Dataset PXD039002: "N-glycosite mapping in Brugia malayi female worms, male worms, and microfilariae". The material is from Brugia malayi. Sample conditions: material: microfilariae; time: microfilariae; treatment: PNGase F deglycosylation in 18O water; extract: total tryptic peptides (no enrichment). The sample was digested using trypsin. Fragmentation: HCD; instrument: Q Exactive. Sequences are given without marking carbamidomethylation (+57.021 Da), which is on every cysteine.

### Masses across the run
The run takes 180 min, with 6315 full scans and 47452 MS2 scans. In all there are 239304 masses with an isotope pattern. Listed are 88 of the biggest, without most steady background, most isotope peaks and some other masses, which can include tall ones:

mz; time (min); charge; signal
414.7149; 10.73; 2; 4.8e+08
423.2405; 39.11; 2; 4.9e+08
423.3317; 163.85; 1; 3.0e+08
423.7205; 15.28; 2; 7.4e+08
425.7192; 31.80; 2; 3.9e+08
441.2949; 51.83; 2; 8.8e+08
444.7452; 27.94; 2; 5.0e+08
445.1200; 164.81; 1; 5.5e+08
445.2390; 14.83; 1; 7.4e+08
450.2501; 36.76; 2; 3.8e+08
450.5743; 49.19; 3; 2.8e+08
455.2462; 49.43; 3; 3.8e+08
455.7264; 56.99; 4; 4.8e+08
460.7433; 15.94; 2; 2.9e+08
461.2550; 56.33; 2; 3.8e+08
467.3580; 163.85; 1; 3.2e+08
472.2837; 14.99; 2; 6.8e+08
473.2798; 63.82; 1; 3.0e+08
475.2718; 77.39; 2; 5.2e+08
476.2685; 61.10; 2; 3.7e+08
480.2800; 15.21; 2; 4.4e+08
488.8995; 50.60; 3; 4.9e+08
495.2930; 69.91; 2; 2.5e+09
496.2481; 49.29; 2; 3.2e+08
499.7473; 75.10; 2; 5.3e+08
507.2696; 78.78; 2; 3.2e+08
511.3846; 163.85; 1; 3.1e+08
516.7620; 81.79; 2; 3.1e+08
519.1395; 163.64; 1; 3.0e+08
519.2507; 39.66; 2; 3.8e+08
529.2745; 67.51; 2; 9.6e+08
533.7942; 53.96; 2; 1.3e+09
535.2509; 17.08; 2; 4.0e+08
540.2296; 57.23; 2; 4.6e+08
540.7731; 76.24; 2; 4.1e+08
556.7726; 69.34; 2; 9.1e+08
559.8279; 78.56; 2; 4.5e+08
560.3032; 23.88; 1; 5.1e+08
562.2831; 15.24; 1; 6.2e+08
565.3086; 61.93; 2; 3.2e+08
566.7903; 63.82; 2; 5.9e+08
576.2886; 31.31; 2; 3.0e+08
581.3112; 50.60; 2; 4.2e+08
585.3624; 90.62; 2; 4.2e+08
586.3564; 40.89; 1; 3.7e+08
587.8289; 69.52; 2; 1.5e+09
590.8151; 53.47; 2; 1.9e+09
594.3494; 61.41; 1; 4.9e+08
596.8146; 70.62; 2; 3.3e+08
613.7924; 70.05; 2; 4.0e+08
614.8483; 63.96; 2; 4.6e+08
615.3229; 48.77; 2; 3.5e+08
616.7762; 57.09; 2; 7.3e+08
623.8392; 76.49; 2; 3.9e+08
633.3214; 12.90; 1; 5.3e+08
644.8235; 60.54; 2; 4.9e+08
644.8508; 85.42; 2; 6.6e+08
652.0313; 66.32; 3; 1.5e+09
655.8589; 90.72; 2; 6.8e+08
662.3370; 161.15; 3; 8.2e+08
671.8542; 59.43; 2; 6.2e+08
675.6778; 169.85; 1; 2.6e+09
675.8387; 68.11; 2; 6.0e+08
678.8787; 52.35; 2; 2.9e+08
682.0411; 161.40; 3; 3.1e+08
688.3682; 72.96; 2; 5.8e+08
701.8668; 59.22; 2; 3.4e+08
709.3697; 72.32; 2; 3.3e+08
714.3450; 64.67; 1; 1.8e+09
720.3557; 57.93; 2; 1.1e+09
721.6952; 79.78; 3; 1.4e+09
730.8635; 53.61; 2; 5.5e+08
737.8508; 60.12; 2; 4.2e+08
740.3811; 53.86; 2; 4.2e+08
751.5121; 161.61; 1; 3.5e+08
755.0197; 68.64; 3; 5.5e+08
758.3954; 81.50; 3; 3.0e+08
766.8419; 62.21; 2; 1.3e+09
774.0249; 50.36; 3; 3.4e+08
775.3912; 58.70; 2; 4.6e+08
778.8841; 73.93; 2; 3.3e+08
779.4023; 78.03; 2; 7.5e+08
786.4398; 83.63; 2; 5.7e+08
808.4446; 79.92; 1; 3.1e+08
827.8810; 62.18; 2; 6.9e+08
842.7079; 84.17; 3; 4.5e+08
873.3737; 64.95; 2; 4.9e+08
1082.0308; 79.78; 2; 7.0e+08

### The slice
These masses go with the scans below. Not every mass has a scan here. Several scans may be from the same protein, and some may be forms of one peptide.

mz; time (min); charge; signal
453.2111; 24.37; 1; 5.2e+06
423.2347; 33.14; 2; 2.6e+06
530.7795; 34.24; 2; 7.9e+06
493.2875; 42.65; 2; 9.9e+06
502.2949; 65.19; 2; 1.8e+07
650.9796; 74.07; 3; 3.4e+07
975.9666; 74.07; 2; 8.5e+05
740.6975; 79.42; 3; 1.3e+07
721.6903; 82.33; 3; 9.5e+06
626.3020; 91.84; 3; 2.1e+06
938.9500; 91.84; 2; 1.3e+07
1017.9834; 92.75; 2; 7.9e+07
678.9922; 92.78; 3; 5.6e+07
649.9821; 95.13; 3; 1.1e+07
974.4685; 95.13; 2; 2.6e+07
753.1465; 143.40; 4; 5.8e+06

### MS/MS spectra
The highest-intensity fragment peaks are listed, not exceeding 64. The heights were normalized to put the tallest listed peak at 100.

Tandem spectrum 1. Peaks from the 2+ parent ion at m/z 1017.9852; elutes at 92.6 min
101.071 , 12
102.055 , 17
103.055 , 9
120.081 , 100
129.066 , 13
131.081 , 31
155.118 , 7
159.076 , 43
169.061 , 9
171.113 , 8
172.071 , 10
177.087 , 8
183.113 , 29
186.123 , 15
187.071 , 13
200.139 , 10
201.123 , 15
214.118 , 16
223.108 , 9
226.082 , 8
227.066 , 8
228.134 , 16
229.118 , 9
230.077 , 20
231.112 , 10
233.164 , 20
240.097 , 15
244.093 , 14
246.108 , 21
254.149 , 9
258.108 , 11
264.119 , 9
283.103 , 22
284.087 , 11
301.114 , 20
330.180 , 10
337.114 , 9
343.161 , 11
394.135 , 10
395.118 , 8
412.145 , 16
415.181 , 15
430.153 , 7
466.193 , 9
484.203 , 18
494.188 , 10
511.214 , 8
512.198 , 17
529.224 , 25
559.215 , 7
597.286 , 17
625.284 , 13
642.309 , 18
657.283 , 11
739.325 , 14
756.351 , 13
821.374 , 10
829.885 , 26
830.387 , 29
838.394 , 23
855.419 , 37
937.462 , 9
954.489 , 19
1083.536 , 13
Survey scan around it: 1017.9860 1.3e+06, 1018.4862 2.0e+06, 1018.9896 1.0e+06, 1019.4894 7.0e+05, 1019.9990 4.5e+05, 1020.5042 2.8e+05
Hits:
  LGEDNINVVEGNEQFISAS | secure
Protein: Serine protease 1 (PRSS1, P00760, Bos taurus), a common contaminant
Labelled peaks: 101.071 = imm Q | 102.055 = imm E | 120.081 = imm F | 159.076 = y2-H2O+ | 169.061 = int(GE-H2O) | 171.113 = b2+ | 172.071 = int(GN) | 177.087 = y2+ | 183.113 = int(IS-H2O) | 186.123 = int(NV-CO) | 187.071 = int(GE) | 200.139 = int(NI-CO) | 201.123 = int(IS) | 214.118 = int(NV) | 226.082 = int(NE-H2O) | 228.134 = int(NI) | 229.118 = int(VE) | 230.077 = int(DN) | 240.097 = int(EQ-H2O) | 244.093 = int(NE) | 246.108 = y3-H2O+ | 258.108 = int(EQ) | 264.119 = y3+ | 283.103 = int(EGN-H2O) | 301.114 = int(EGN) | 343.161 = int(DNI) | 415.181 = b4+ | 430.153 = int(EGNE) | 511.214 = b5-H2O+ | 512.198 = b5-NH3+ | 529.224 = b5+ | 625.284 = b6-NH3+ | 642.309 = b6+ | 739.325 = b7-NH3+ | 756.351 = b7+ | 838.394 = b8-NH3+ | 855.419 = b8+ | 937.462 = b9-NH3+ | 954.489 = b9+ | 1083.536 = b10+

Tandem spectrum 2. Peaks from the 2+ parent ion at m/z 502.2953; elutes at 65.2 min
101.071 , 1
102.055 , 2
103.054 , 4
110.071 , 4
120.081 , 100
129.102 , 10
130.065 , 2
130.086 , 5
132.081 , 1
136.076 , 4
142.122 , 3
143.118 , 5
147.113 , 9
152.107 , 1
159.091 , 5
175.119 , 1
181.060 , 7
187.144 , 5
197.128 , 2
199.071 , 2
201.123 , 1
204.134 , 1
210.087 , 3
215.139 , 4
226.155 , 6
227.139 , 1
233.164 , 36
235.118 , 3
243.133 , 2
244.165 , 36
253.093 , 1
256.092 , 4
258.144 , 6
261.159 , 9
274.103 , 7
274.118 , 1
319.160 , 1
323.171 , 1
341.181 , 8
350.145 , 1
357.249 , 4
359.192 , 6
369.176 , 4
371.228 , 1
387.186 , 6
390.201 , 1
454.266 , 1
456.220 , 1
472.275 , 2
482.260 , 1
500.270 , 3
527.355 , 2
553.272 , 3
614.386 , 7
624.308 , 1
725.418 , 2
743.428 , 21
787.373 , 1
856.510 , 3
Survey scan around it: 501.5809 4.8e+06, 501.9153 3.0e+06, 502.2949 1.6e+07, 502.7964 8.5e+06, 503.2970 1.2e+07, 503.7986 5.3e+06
Hits:
  FLESGIIPK | secure
Protein: Nucleolar protein 56 (Bma-nol-56, A0A4E9FEM3)
Labelled peaks: 102.055 = imm E | 120.081 = imm F | 129.102 = y1-H2O+ | 130.086 = y1-NH3+ | 147.113 = y1+ | 215.139 = int(LE-CO) | 226.155 = y2-H2O+ | 227.139 = y2-NH3+ | 233.164 = a2+ | 243.133 = int(LE) | 244.165 = y2+ | 256.092 = int(ESG-H2O) | 258.144 = int(SGI) | 261.159 = b2+ | 274.103 = int(ESG) | 357.249 = y3+ | 371.228 = int(SGII) | 387.186 = int(LESG) | 390.201 = b3+ | 527.355 = y5+ | 614.386 = y6+ | 725.418 = y7-H2O+ | 743.428 = y7+ | 856.510 = y8+

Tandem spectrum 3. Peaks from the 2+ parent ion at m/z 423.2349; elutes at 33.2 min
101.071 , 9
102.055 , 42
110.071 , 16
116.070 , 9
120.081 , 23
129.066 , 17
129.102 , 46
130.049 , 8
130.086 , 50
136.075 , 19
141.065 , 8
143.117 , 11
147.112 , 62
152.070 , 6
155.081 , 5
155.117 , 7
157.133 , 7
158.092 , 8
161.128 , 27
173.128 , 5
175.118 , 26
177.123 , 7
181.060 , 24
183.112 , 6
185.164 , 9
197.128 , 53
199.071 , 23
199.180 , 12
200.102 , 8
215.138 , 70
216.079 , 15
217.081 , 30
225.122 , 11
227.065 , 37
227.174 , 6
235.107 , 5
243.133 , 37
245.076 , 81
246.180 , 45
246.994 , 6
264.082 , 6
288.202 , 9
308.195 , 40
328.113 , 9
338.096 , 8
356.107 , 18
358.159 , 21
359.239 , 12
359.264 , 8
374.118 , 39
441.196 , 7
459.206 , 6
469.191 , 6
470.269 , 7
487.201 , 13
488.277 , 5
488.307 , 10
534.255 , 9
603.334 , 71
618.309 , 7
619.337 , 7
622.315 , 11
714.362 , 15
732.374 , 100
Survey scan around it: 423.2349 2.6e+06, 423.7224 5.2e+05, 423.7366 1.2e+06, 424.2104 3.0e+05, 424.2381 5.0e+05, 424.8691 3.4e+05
Hits:
  IEDEIVK | uncertain
  LEDEIVK | uncertain
Protein: Nucleolar protein 56 (Bma-nol-56, A0A4E9FEM3)
Labelled peaks under the best match: 102.055 = imm E | 129.102 = y1-H2O+ | 130.086 = y1-NH3+ | 147.112 = y1+ | 215.138 = a2+ | 225.122 = b2-H2O+ | 243.133 = b2+ | 246.180 = y2+ | 356.107 = int(EDE-H2O) | 358.159 = b3+ | 359.264 = y3+ | 374.118 = int(EDE) | 459.206 = a4+ | 469.191 = b4-H2O+ | 487.201 = b4+ | 488.307 = y4+ | 603.334 = y5+ | 714.362 = y6-H2O+ | 732.374 = y6+

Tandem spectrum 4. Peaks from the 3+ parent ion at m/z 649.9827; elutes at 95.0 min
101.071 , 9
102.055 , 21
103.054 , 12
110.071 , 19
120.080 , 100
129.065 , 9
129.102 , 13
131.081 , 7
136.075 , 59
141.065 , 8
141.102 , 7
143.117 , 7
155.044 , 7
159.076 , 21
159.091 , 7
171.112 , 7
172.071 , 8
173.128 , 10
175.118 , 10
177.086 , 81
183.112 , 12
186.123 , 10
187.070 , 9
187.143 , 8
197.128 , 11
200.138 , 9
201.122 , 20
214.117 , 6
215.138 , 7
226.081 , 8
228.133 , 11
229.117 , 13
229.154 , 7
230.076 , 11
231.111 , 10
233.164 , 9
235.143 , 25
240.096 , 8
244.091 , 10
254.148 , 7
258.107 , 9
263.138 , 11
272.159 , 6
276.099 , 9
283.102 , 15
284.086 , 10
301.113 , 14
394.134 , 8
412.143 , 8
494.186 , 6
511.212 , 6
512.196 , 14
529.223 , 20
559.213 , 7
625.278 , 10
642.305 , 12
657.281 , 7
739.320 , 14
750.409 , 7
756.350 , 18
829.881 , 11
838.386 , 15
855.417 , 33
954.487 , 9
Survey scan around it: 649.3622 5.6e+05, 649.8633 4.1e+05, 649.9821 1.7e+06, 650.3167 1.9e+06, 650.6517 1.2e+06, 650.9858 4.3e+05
Relative to scan 1, this peptide measures about 87.03 Da lighter. Recurring here: that scan's b2+, b5+, b6+, b7+, b8+ and b9+. Moved by the same mass: that scan's y3+ to 177.086 (y2+ here).
Hits:
  LGEDNINVVEGNEQFISA | probable
Protein: Serine protease 1 (PRSS1, P00760, Bos taurus), a common contaminant
Labelled peaks: 101.071 = imm Q | 102.055 = imm E | 120.080 = imm F | 143.117 = a2+ | 159.076 = y2-H2O+ | 171.112 = b2+ | 172.071 = int(GN) | 173.128 = int(IS-CO) | 177.086 = y2+ | 183.112 = int(IS-H2O) | 186.123 = int(NV-CO) | 187.070 = int(GE) | 200.138 = int(NI-CO) | 201.122 = int(IS) | 214.117 = int(NV) | 226.081 = int(NE-H2O) | 228.133 = int(NI) | 229.117 = int(VE) | 230.076 = int(DN) | 240.096 = int(EQ-H2O) | 244.091 = int(NE) | 258.107 = int(EQ) | 272.159 = a3+ | 283.102 = int(EGN-H2O) | 301.113 = int(EGN) | 511.212 = b5-H2O+ | 512.196 = b5-NH3+ | 529.223 = b5+ | 625.278 = b6-NH3+ | 642.305 = b6+ | 739.320 = b7-NH3+ | 756.350 = b7+ | 838.386 = b8-NH3+ | 855.417 = b8+ | 954.487 = b9+

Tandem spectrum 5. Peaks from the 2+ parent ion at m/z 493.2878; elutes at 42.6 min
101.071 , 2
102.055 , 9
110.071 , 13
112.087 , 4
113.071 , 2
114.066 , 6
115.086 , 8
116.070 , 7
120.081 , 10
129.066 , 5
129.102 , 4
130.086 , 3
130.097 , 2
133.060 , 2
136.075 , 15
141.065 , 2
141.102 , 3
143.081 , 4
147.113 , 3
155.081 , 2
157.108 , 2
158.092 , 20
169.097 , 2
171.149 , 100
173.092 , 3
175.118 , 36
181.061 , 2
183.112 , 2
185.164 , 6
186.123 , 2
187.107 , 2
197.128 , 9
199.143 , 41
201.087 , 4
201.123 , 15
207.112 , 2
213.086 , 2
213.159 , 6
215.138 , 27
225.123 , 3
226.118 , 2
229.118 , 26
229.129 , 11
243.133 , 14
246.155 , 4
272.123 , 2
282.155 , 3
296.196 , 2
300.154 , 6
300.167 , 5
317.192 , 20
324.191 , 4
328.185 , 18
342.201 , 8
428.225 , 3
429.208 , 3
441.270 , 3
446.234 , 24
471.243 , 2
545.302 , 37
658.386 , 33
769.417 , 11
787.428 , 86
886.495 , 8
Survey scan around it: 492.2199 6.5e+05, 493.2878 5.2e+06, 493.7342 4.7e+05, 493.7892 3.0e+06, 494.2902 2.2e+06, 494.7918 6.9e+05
Hits:
  VVEIVEAAR | secure
Protein: Nucleolar protein 56 (Bma-nol-56, A0A4E9FEM3)
Labelled peaks: 102.055 = imm E | 112.087 = imm R-NH3 | 115.086 = int(AA-CO) | 143.081 = int(AA) | 157.108 = y1-H2O+ | 158.092 = y1-NH3+ | 171.149 = a2+ | 173.092 = int(EA-CO) | 175.118 = y1+ | 185.164 = int(IV-CO) | 199.143 = b2+ | 201.087 = int(EA) | 201.123 = int(VE-CO) | 213.159 = int(IV) | 215.138 = int(EI-CO) | 225.123 = int(EI-H2O) | 229.118 = int(VE) | 229.129 = y2-NH3+ | 243.133 = int(EI) | 246.155 = y2+ | 272.123 = int(EAA) | 300.154 = int(VEA) | 300.167 = y3-NH3+ | 317.192 = y3+ | 324.191 = int(VEI-H2O) | 328.185 = b3+ | 342.201 = int(VEI) | 428.225 = y4-H2O+ | 429.208 = y4-NH3+ | 441.270 = b4+ | 446.234 = y4+ | 471.243 = int(EIVE) | 545.302 = y5+ | 658.386 = y6+ | 769.417 = y7-H2O+ | 787.428 = y7+ | 886.495 = y8+

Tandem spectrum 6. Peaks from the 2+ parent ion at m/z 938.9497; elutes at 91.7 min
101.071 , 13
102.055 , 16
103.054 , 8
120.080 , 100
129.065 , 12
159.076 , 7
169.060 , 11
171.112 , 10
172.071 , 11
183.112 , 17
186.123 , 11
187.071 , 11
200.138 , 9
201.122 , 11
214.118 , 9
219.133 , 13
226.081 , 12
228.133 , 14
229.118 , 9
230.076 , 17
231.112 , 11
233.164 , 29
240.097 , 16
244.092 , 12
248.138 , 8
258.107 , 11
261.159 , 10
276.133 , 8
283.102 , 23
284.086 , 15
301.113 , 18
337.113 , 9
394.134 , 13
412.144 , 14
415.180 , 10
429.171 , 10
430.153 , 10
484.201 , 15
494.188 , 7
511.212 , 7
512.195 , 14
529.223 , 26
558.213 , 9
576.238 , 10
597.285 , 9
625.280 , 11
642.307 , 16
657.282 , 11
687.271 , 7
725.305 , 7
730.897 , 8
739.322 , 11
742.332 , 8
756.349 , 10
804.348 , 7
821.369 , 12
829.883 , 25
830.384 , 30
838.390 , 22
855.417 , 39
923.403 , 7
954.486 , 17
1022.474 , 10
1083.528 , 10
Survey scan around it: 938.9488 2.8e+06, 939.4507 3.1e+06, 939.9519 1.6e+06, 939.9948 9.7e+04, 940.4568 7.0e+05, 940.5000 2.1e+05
Relative to scan 4, the neutral mass is about 71.04 Da lighter. The peaks in common include that scan's b2+, b5+, b6+, b7+, b8+ and b9+.
Hits:
  LGEDNINVVEGNEQFIS | secure
Protein: Serine protease 1 (PRSS1, P00760, Bos taurus), a common contaminant
Labelled peaks: 101.071 = imm Q | 102.055 = imm E | 120.080 = imm F | 171.112 = b2+ | 201.122 = y2-H2O+ | 219.133 = y2+ | 283.102 = int(EGN-H2O) | 301.113 = int(EGN) | 415.180 = b4+ | 429.171 = int(GNEQ) | 430.153 = int(EGNE) | 511.212 = b5-H2O+ | 512.195 = b5-NH3+ | 529.223 = b5+ | 625.280 = b6-NH3+ | 642.307 = b6+ | 739.322 = b7-NH3+ | 756.349 = b7+ | 838.390 = b8-NH3+ | 855.417 = b8+ | 923.403 = y8+ | 954.486 = b9+ | 1022.474 = y9+ | 1083.528 = b10+

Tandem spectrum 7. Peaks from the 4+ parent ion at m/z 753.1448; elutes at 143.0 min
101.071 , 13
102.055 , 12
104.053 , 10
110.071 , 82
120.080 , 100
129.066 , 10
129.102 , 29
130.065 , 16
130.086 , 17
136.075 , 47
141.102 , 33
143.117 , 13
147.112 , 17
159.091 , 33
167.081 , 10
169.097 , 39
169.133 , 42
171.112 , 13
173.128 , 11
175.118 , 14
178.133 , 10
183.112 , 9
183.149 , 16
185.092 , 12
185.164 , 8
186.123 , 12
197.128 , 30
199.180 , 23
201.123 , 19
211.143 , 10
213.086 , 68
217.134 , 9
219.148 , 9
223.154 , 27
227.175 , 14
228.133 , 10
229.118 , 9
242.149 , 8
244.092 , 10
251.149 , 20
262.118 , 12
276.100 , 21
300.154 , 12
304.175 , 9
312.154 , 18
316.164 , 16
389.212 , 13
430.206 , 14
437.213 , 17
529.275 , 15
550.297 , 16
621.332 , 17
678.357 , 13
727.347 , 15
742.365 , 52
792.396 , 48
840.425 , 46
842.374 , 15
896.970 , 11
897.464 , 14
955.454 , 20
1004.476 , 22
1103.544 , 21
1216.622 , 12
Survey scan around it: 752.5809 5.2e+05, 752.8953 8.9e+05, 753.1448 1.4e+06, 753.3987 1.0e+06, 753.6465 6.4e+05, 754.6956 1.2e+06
Hits: none found

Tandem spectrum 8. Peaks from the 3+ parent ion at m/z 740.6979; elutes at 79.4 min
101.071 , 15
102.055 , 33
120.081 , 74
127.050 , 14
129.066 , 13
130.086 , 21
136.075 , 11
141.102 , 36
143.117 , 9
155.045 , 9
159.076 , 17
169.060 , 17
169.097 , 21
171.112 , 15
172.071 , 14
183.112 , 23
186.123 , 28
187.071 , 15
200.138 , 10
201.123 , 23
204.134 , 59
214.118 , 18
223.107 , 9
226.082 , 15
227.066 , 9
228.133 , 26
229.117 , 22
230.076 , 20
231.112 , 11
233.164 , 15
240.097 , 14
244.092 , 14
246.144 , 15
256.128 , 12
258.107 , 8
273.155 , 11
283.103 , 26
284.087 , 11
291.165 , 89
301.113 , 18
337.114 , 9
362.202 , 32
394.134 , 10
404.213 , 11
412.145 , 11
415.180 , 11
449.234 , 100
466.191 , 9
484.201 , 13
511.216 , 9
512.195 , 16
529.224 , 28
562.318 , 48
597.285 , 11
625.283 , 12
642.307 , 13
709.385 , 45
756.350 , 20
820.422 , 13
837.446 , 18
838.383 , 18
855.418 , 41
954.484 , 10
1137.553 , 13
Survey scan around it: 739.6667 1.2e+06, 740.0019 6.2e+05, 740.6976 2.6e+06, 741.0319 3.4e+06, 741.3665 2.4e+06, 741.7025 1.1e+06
Hits: no peptide assigned

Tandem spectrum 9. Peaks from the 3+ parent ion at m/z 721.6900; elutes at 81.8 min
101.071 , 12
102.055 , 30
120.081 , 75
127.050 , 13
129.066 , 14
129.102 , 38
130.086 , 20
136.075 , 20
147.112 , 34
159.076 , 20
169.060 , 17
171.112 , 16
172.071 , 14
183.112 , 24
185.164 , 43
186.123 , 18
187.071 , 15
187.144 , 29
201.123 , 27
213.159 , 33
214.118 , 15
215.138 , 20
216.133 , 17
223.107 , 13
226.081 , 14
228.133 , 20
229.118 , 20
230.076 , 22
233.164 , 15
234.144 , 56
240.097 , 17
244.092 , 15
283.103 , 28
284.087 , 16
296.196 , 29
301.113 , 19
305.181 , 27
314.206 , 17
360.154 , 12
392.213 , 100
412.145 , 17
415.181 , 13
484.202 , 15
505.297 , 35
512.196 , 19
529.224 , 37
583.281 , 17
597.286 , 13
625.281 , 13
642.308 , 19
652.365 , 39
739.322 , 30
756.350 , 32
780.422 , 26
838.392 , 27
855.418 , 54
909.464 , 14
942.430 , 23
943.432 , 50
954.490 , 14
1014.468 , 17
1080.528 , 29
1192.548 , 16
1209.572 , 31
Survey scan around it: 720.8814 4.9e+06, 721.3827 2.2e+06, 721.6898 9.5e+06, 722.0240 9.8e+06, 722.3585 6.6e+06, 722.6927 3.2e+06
Against scan 1, the neutral mass is about 128.09 Da heavier. Shared peaks include that scan's b2+, b4+, b5+, b6+, b7+, b8+ and b9+. Moved by the same mass: scan 1's y2+ to 305.181 (y3+ here), y3+ to 392.213 (y4+ here).
Hits:
  LGEDNINVVEGNEQFISASK | secure
Protein: Serine protease 1 (PRSS1, P00760, Bos taurus), a common contaminant
Labelled peaks: 101.071 = imm Q | 102.055 = imm E | 120.081 = imm F | 129.102 = y1-H2O+ | 130.086 = y1-NH3+ | 147.112 = y1+ | 159.076 = int(SA) | 169.060 = int(GE-H2O) | 171.112 = b2+ | 172.071 = int(GN) | 183.112 = int(IS-H2O) | 186.123 = int(NV-CO) | 187.071 = int(GE) | 201.123 = int(IS) | 214.118 = int(NV) | 216.133 = y2-H2O+ | 226.081 = int(NE-H2O) | 228.133 = int(NI) | 229.118 = int(VE) | 230.076 = int(DN) | 234.144 = y2+ | 244.092 = int(NE) | 283.103 = int(EGN-H2O) | 301.113 = int(EGN) | 305.181 = y3+ | 392.213 = y4+ | 415.181 = b4+ | 505.297 = y5+ | 512.196 = b5-NH3+ | 529.224 = b5+ | 625.281 = b6-NH3+ | 642.308 = b6+ | 652.365 = y6+ | 739.322 = b7-NH3+ | 756.350 = b7+ | 780.422 = y7+ | 838.392 = b8-NH3+ | 855.418 = b8+ | 909.464 = y8+ | 954.490 = b9+ | 1080.528 = y10+ | 1192.548 = y11-NH3+ | 1209.572 = y11+

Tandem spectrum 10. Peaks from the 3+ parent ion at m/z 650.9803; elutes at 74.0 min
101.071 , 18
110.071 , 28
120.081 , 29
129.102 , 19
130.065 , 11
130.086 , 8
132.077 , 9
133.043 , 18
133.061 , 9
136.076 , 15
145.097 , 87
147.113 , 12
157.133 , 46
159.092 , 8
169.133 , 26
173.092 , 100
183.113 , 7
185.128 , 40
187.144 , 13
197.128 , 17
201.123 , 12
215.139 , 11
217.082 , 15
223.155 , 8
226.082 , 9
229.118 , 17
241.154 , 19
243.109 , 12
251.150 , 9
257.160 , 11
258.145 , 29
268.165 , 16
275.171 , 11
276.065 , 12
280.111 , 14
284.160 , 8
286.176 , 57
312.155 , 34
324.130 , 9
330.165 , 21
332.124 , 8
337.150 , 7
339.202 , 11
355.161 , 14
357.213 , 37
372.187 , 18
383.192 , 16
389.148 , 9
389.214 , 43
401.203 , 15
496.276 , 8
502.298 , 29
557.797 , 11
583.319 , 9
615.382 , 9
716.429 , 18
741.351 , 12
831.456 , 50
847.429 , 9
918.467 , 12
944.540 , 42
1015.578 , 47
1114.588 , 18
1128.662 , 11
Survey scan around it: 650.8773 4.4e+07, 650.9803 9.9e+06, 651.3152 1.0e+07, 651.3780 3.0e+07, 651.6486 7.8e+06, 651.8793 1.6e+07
Hits:
  IDCFSDVPVATYGEHLK | probable
Protein: Nucleolar protein 56 (Bma-nol-56, A0A4E9FEM3)
Labelled peaks: 110.071 = imm H | 120.081 = imm F | 129.102 = y1-H2O+ | 130.086 = y1-NH3+ | 133.043 = imm C(cam) | 136.076 = imm Y | 147.113 = y1+ | 201.123 = a2+ | 229.118 = b2+ | 389.148 = b3+ | 557.797 = y10++ | 583.319 = y5+ | 847.429 = y7+ | 918.467 = y8+ | 1114.588 = y10+
Probably co-isolated: TAIAIDTIINQK (2+, m/z 650.88): 173.092 = b2+ | 275.171 = y2+ | 286.176 = b3+ | 357.213 = b4+ | 389.214 = y3+ | 502.298 = y4+ | 615.382 = y5+ | 716.429 = y6+ | 831.456 = y7+ | 944.540 = y8+ | 1015.578 = y9+ | 1128.662 = y10+

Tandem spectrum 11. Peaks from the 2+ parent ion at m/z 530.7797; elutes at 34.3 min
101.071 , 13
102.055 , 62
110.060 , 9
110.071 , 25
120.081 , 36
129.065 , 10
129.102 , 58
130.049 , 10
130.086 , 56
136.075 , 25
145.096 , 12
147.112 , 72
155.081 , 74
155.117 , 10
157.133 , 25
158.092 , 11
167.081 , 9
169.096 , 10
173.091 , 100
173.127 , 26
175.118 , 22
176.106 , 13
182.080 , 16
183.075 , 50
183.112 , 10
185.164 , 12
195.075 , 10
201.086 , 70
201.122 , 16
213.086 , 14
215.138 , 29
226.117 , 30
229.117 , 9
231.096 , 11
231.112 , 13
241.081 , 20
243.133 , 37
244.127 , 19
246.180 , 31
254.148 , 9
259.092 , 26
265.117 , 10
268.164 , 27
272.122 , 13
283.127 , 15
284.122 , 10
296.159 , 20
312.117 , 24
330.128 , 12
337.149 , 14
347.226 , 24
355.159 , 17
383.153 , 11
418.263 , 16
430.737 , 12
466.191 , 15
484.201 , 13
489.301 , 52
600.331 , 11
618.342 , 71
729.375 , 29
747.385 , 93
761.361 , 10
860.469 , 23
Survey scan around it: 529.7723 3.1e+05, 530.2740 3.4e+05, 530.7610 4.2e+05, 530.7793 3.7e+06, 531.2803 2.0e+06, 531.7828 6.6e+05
Hits:
  EAIEEAATVK | secure
Protein: Nucleolar protein 56 (Bma-nol-56, A0A4E9FEM3)
Labelled peaks: 102.055 = a1+ | 129.102 = y1-H2O+ | 130.086 = y1-NH3+ | 147.112 = y1+ | 173.091 = a2+ | 173.127 = int(TV-CO) | 183.075 = b2-H2O+ | 183.112 = int(TV-H2O) | 201.086 = b2+ | 201.122 = int(TV) | 215.138 = int(IE-CO) | 226.117 = int(AAT-H2O) | 231.096 = int(EE-CO) | 241.081 = int(EE-H2O) | 243.133 = int(IE) | 244.127 = int(AAT) | 246.180 = y2+ | 259.092 = int(EE) | 272.122 = int(EAA) | 296.159 = b3-H2O+ | 312.117 = int(EEA-H2O) | 330.128 = int(EEA) | 347.226 = y3+ | 418.263 = y4+ | 430.737 = y8++ | 489.301 = y5+ | 600.331 = y6-H2O+ | 618.342 = y6+ | 729.375 = y7-H2O+ | 747.385 = y7+ | 860.469 = y8+

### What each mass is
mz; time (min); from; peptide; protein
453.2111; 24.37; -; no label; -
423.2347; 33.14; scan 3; IEDEIVK (I or L uncertain); Bma-nol-56
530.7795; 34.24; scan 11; EAIEEAATVK; Bma-nol-56
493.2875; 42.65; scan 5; VVEIVEAAR; Bma-nol-56
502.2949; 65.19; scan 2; FLESGIIPK; Bma-nol-56
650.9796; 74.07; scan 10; IDCFSDVPVATYGEHLK; Bma-nol-56
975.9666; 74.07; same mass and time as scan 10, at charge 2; IDCFSDVPVATYGEHLK; Bma-nol-56
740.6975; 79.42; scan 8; no label; -
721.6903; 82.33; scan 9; LGEDNINVVEGNEQFISASK; PRSS1 of Bos taurus, a contaminant
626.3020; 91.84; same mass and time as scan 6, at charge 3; LGEDNINVVEGNEQFIS; PRSS1 of Bos taurus, a contaminant
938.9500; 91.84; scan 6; LGEDNINVVEGNEQFIS; PRSS1 of Bos taurus, a contaminant
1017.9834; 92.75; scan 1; LGEDNINVVEGNEQFISAS; PRSS1 of Bos taurus, a contaminant
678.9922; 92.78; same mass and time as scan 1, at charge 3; LGEDNINVVEGNEQFISAS; PRSS1 of Bos taurus, a contaminant
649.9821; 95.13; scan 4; LGEDNINVVEGNEQFISA; PRSS1 of Bos taurus, a contaminant
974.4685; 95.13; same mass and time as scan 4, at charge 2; LGEDNINVVEGNEQFISA; PRSS1 of Bos taurus, a contaminant
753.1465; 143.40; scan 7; no label; -

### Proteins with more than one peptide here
- Scans 1, 4, 6 and 9: 4 peptides of Serine protease 1 (PRSS1, P00760, Bos taurus), a common contaminant. These scans cover residues 73-92 of its 246 residues.
- Scans 2, 3, 5, 10 and 11: 5 peptides of Nucleolar protein 56 (Bma-nol-56, A0A4E9FEM3). These scans cover residues 245-253, 386-402, 411-419, 427-436 and 475-481 of its 598 residues.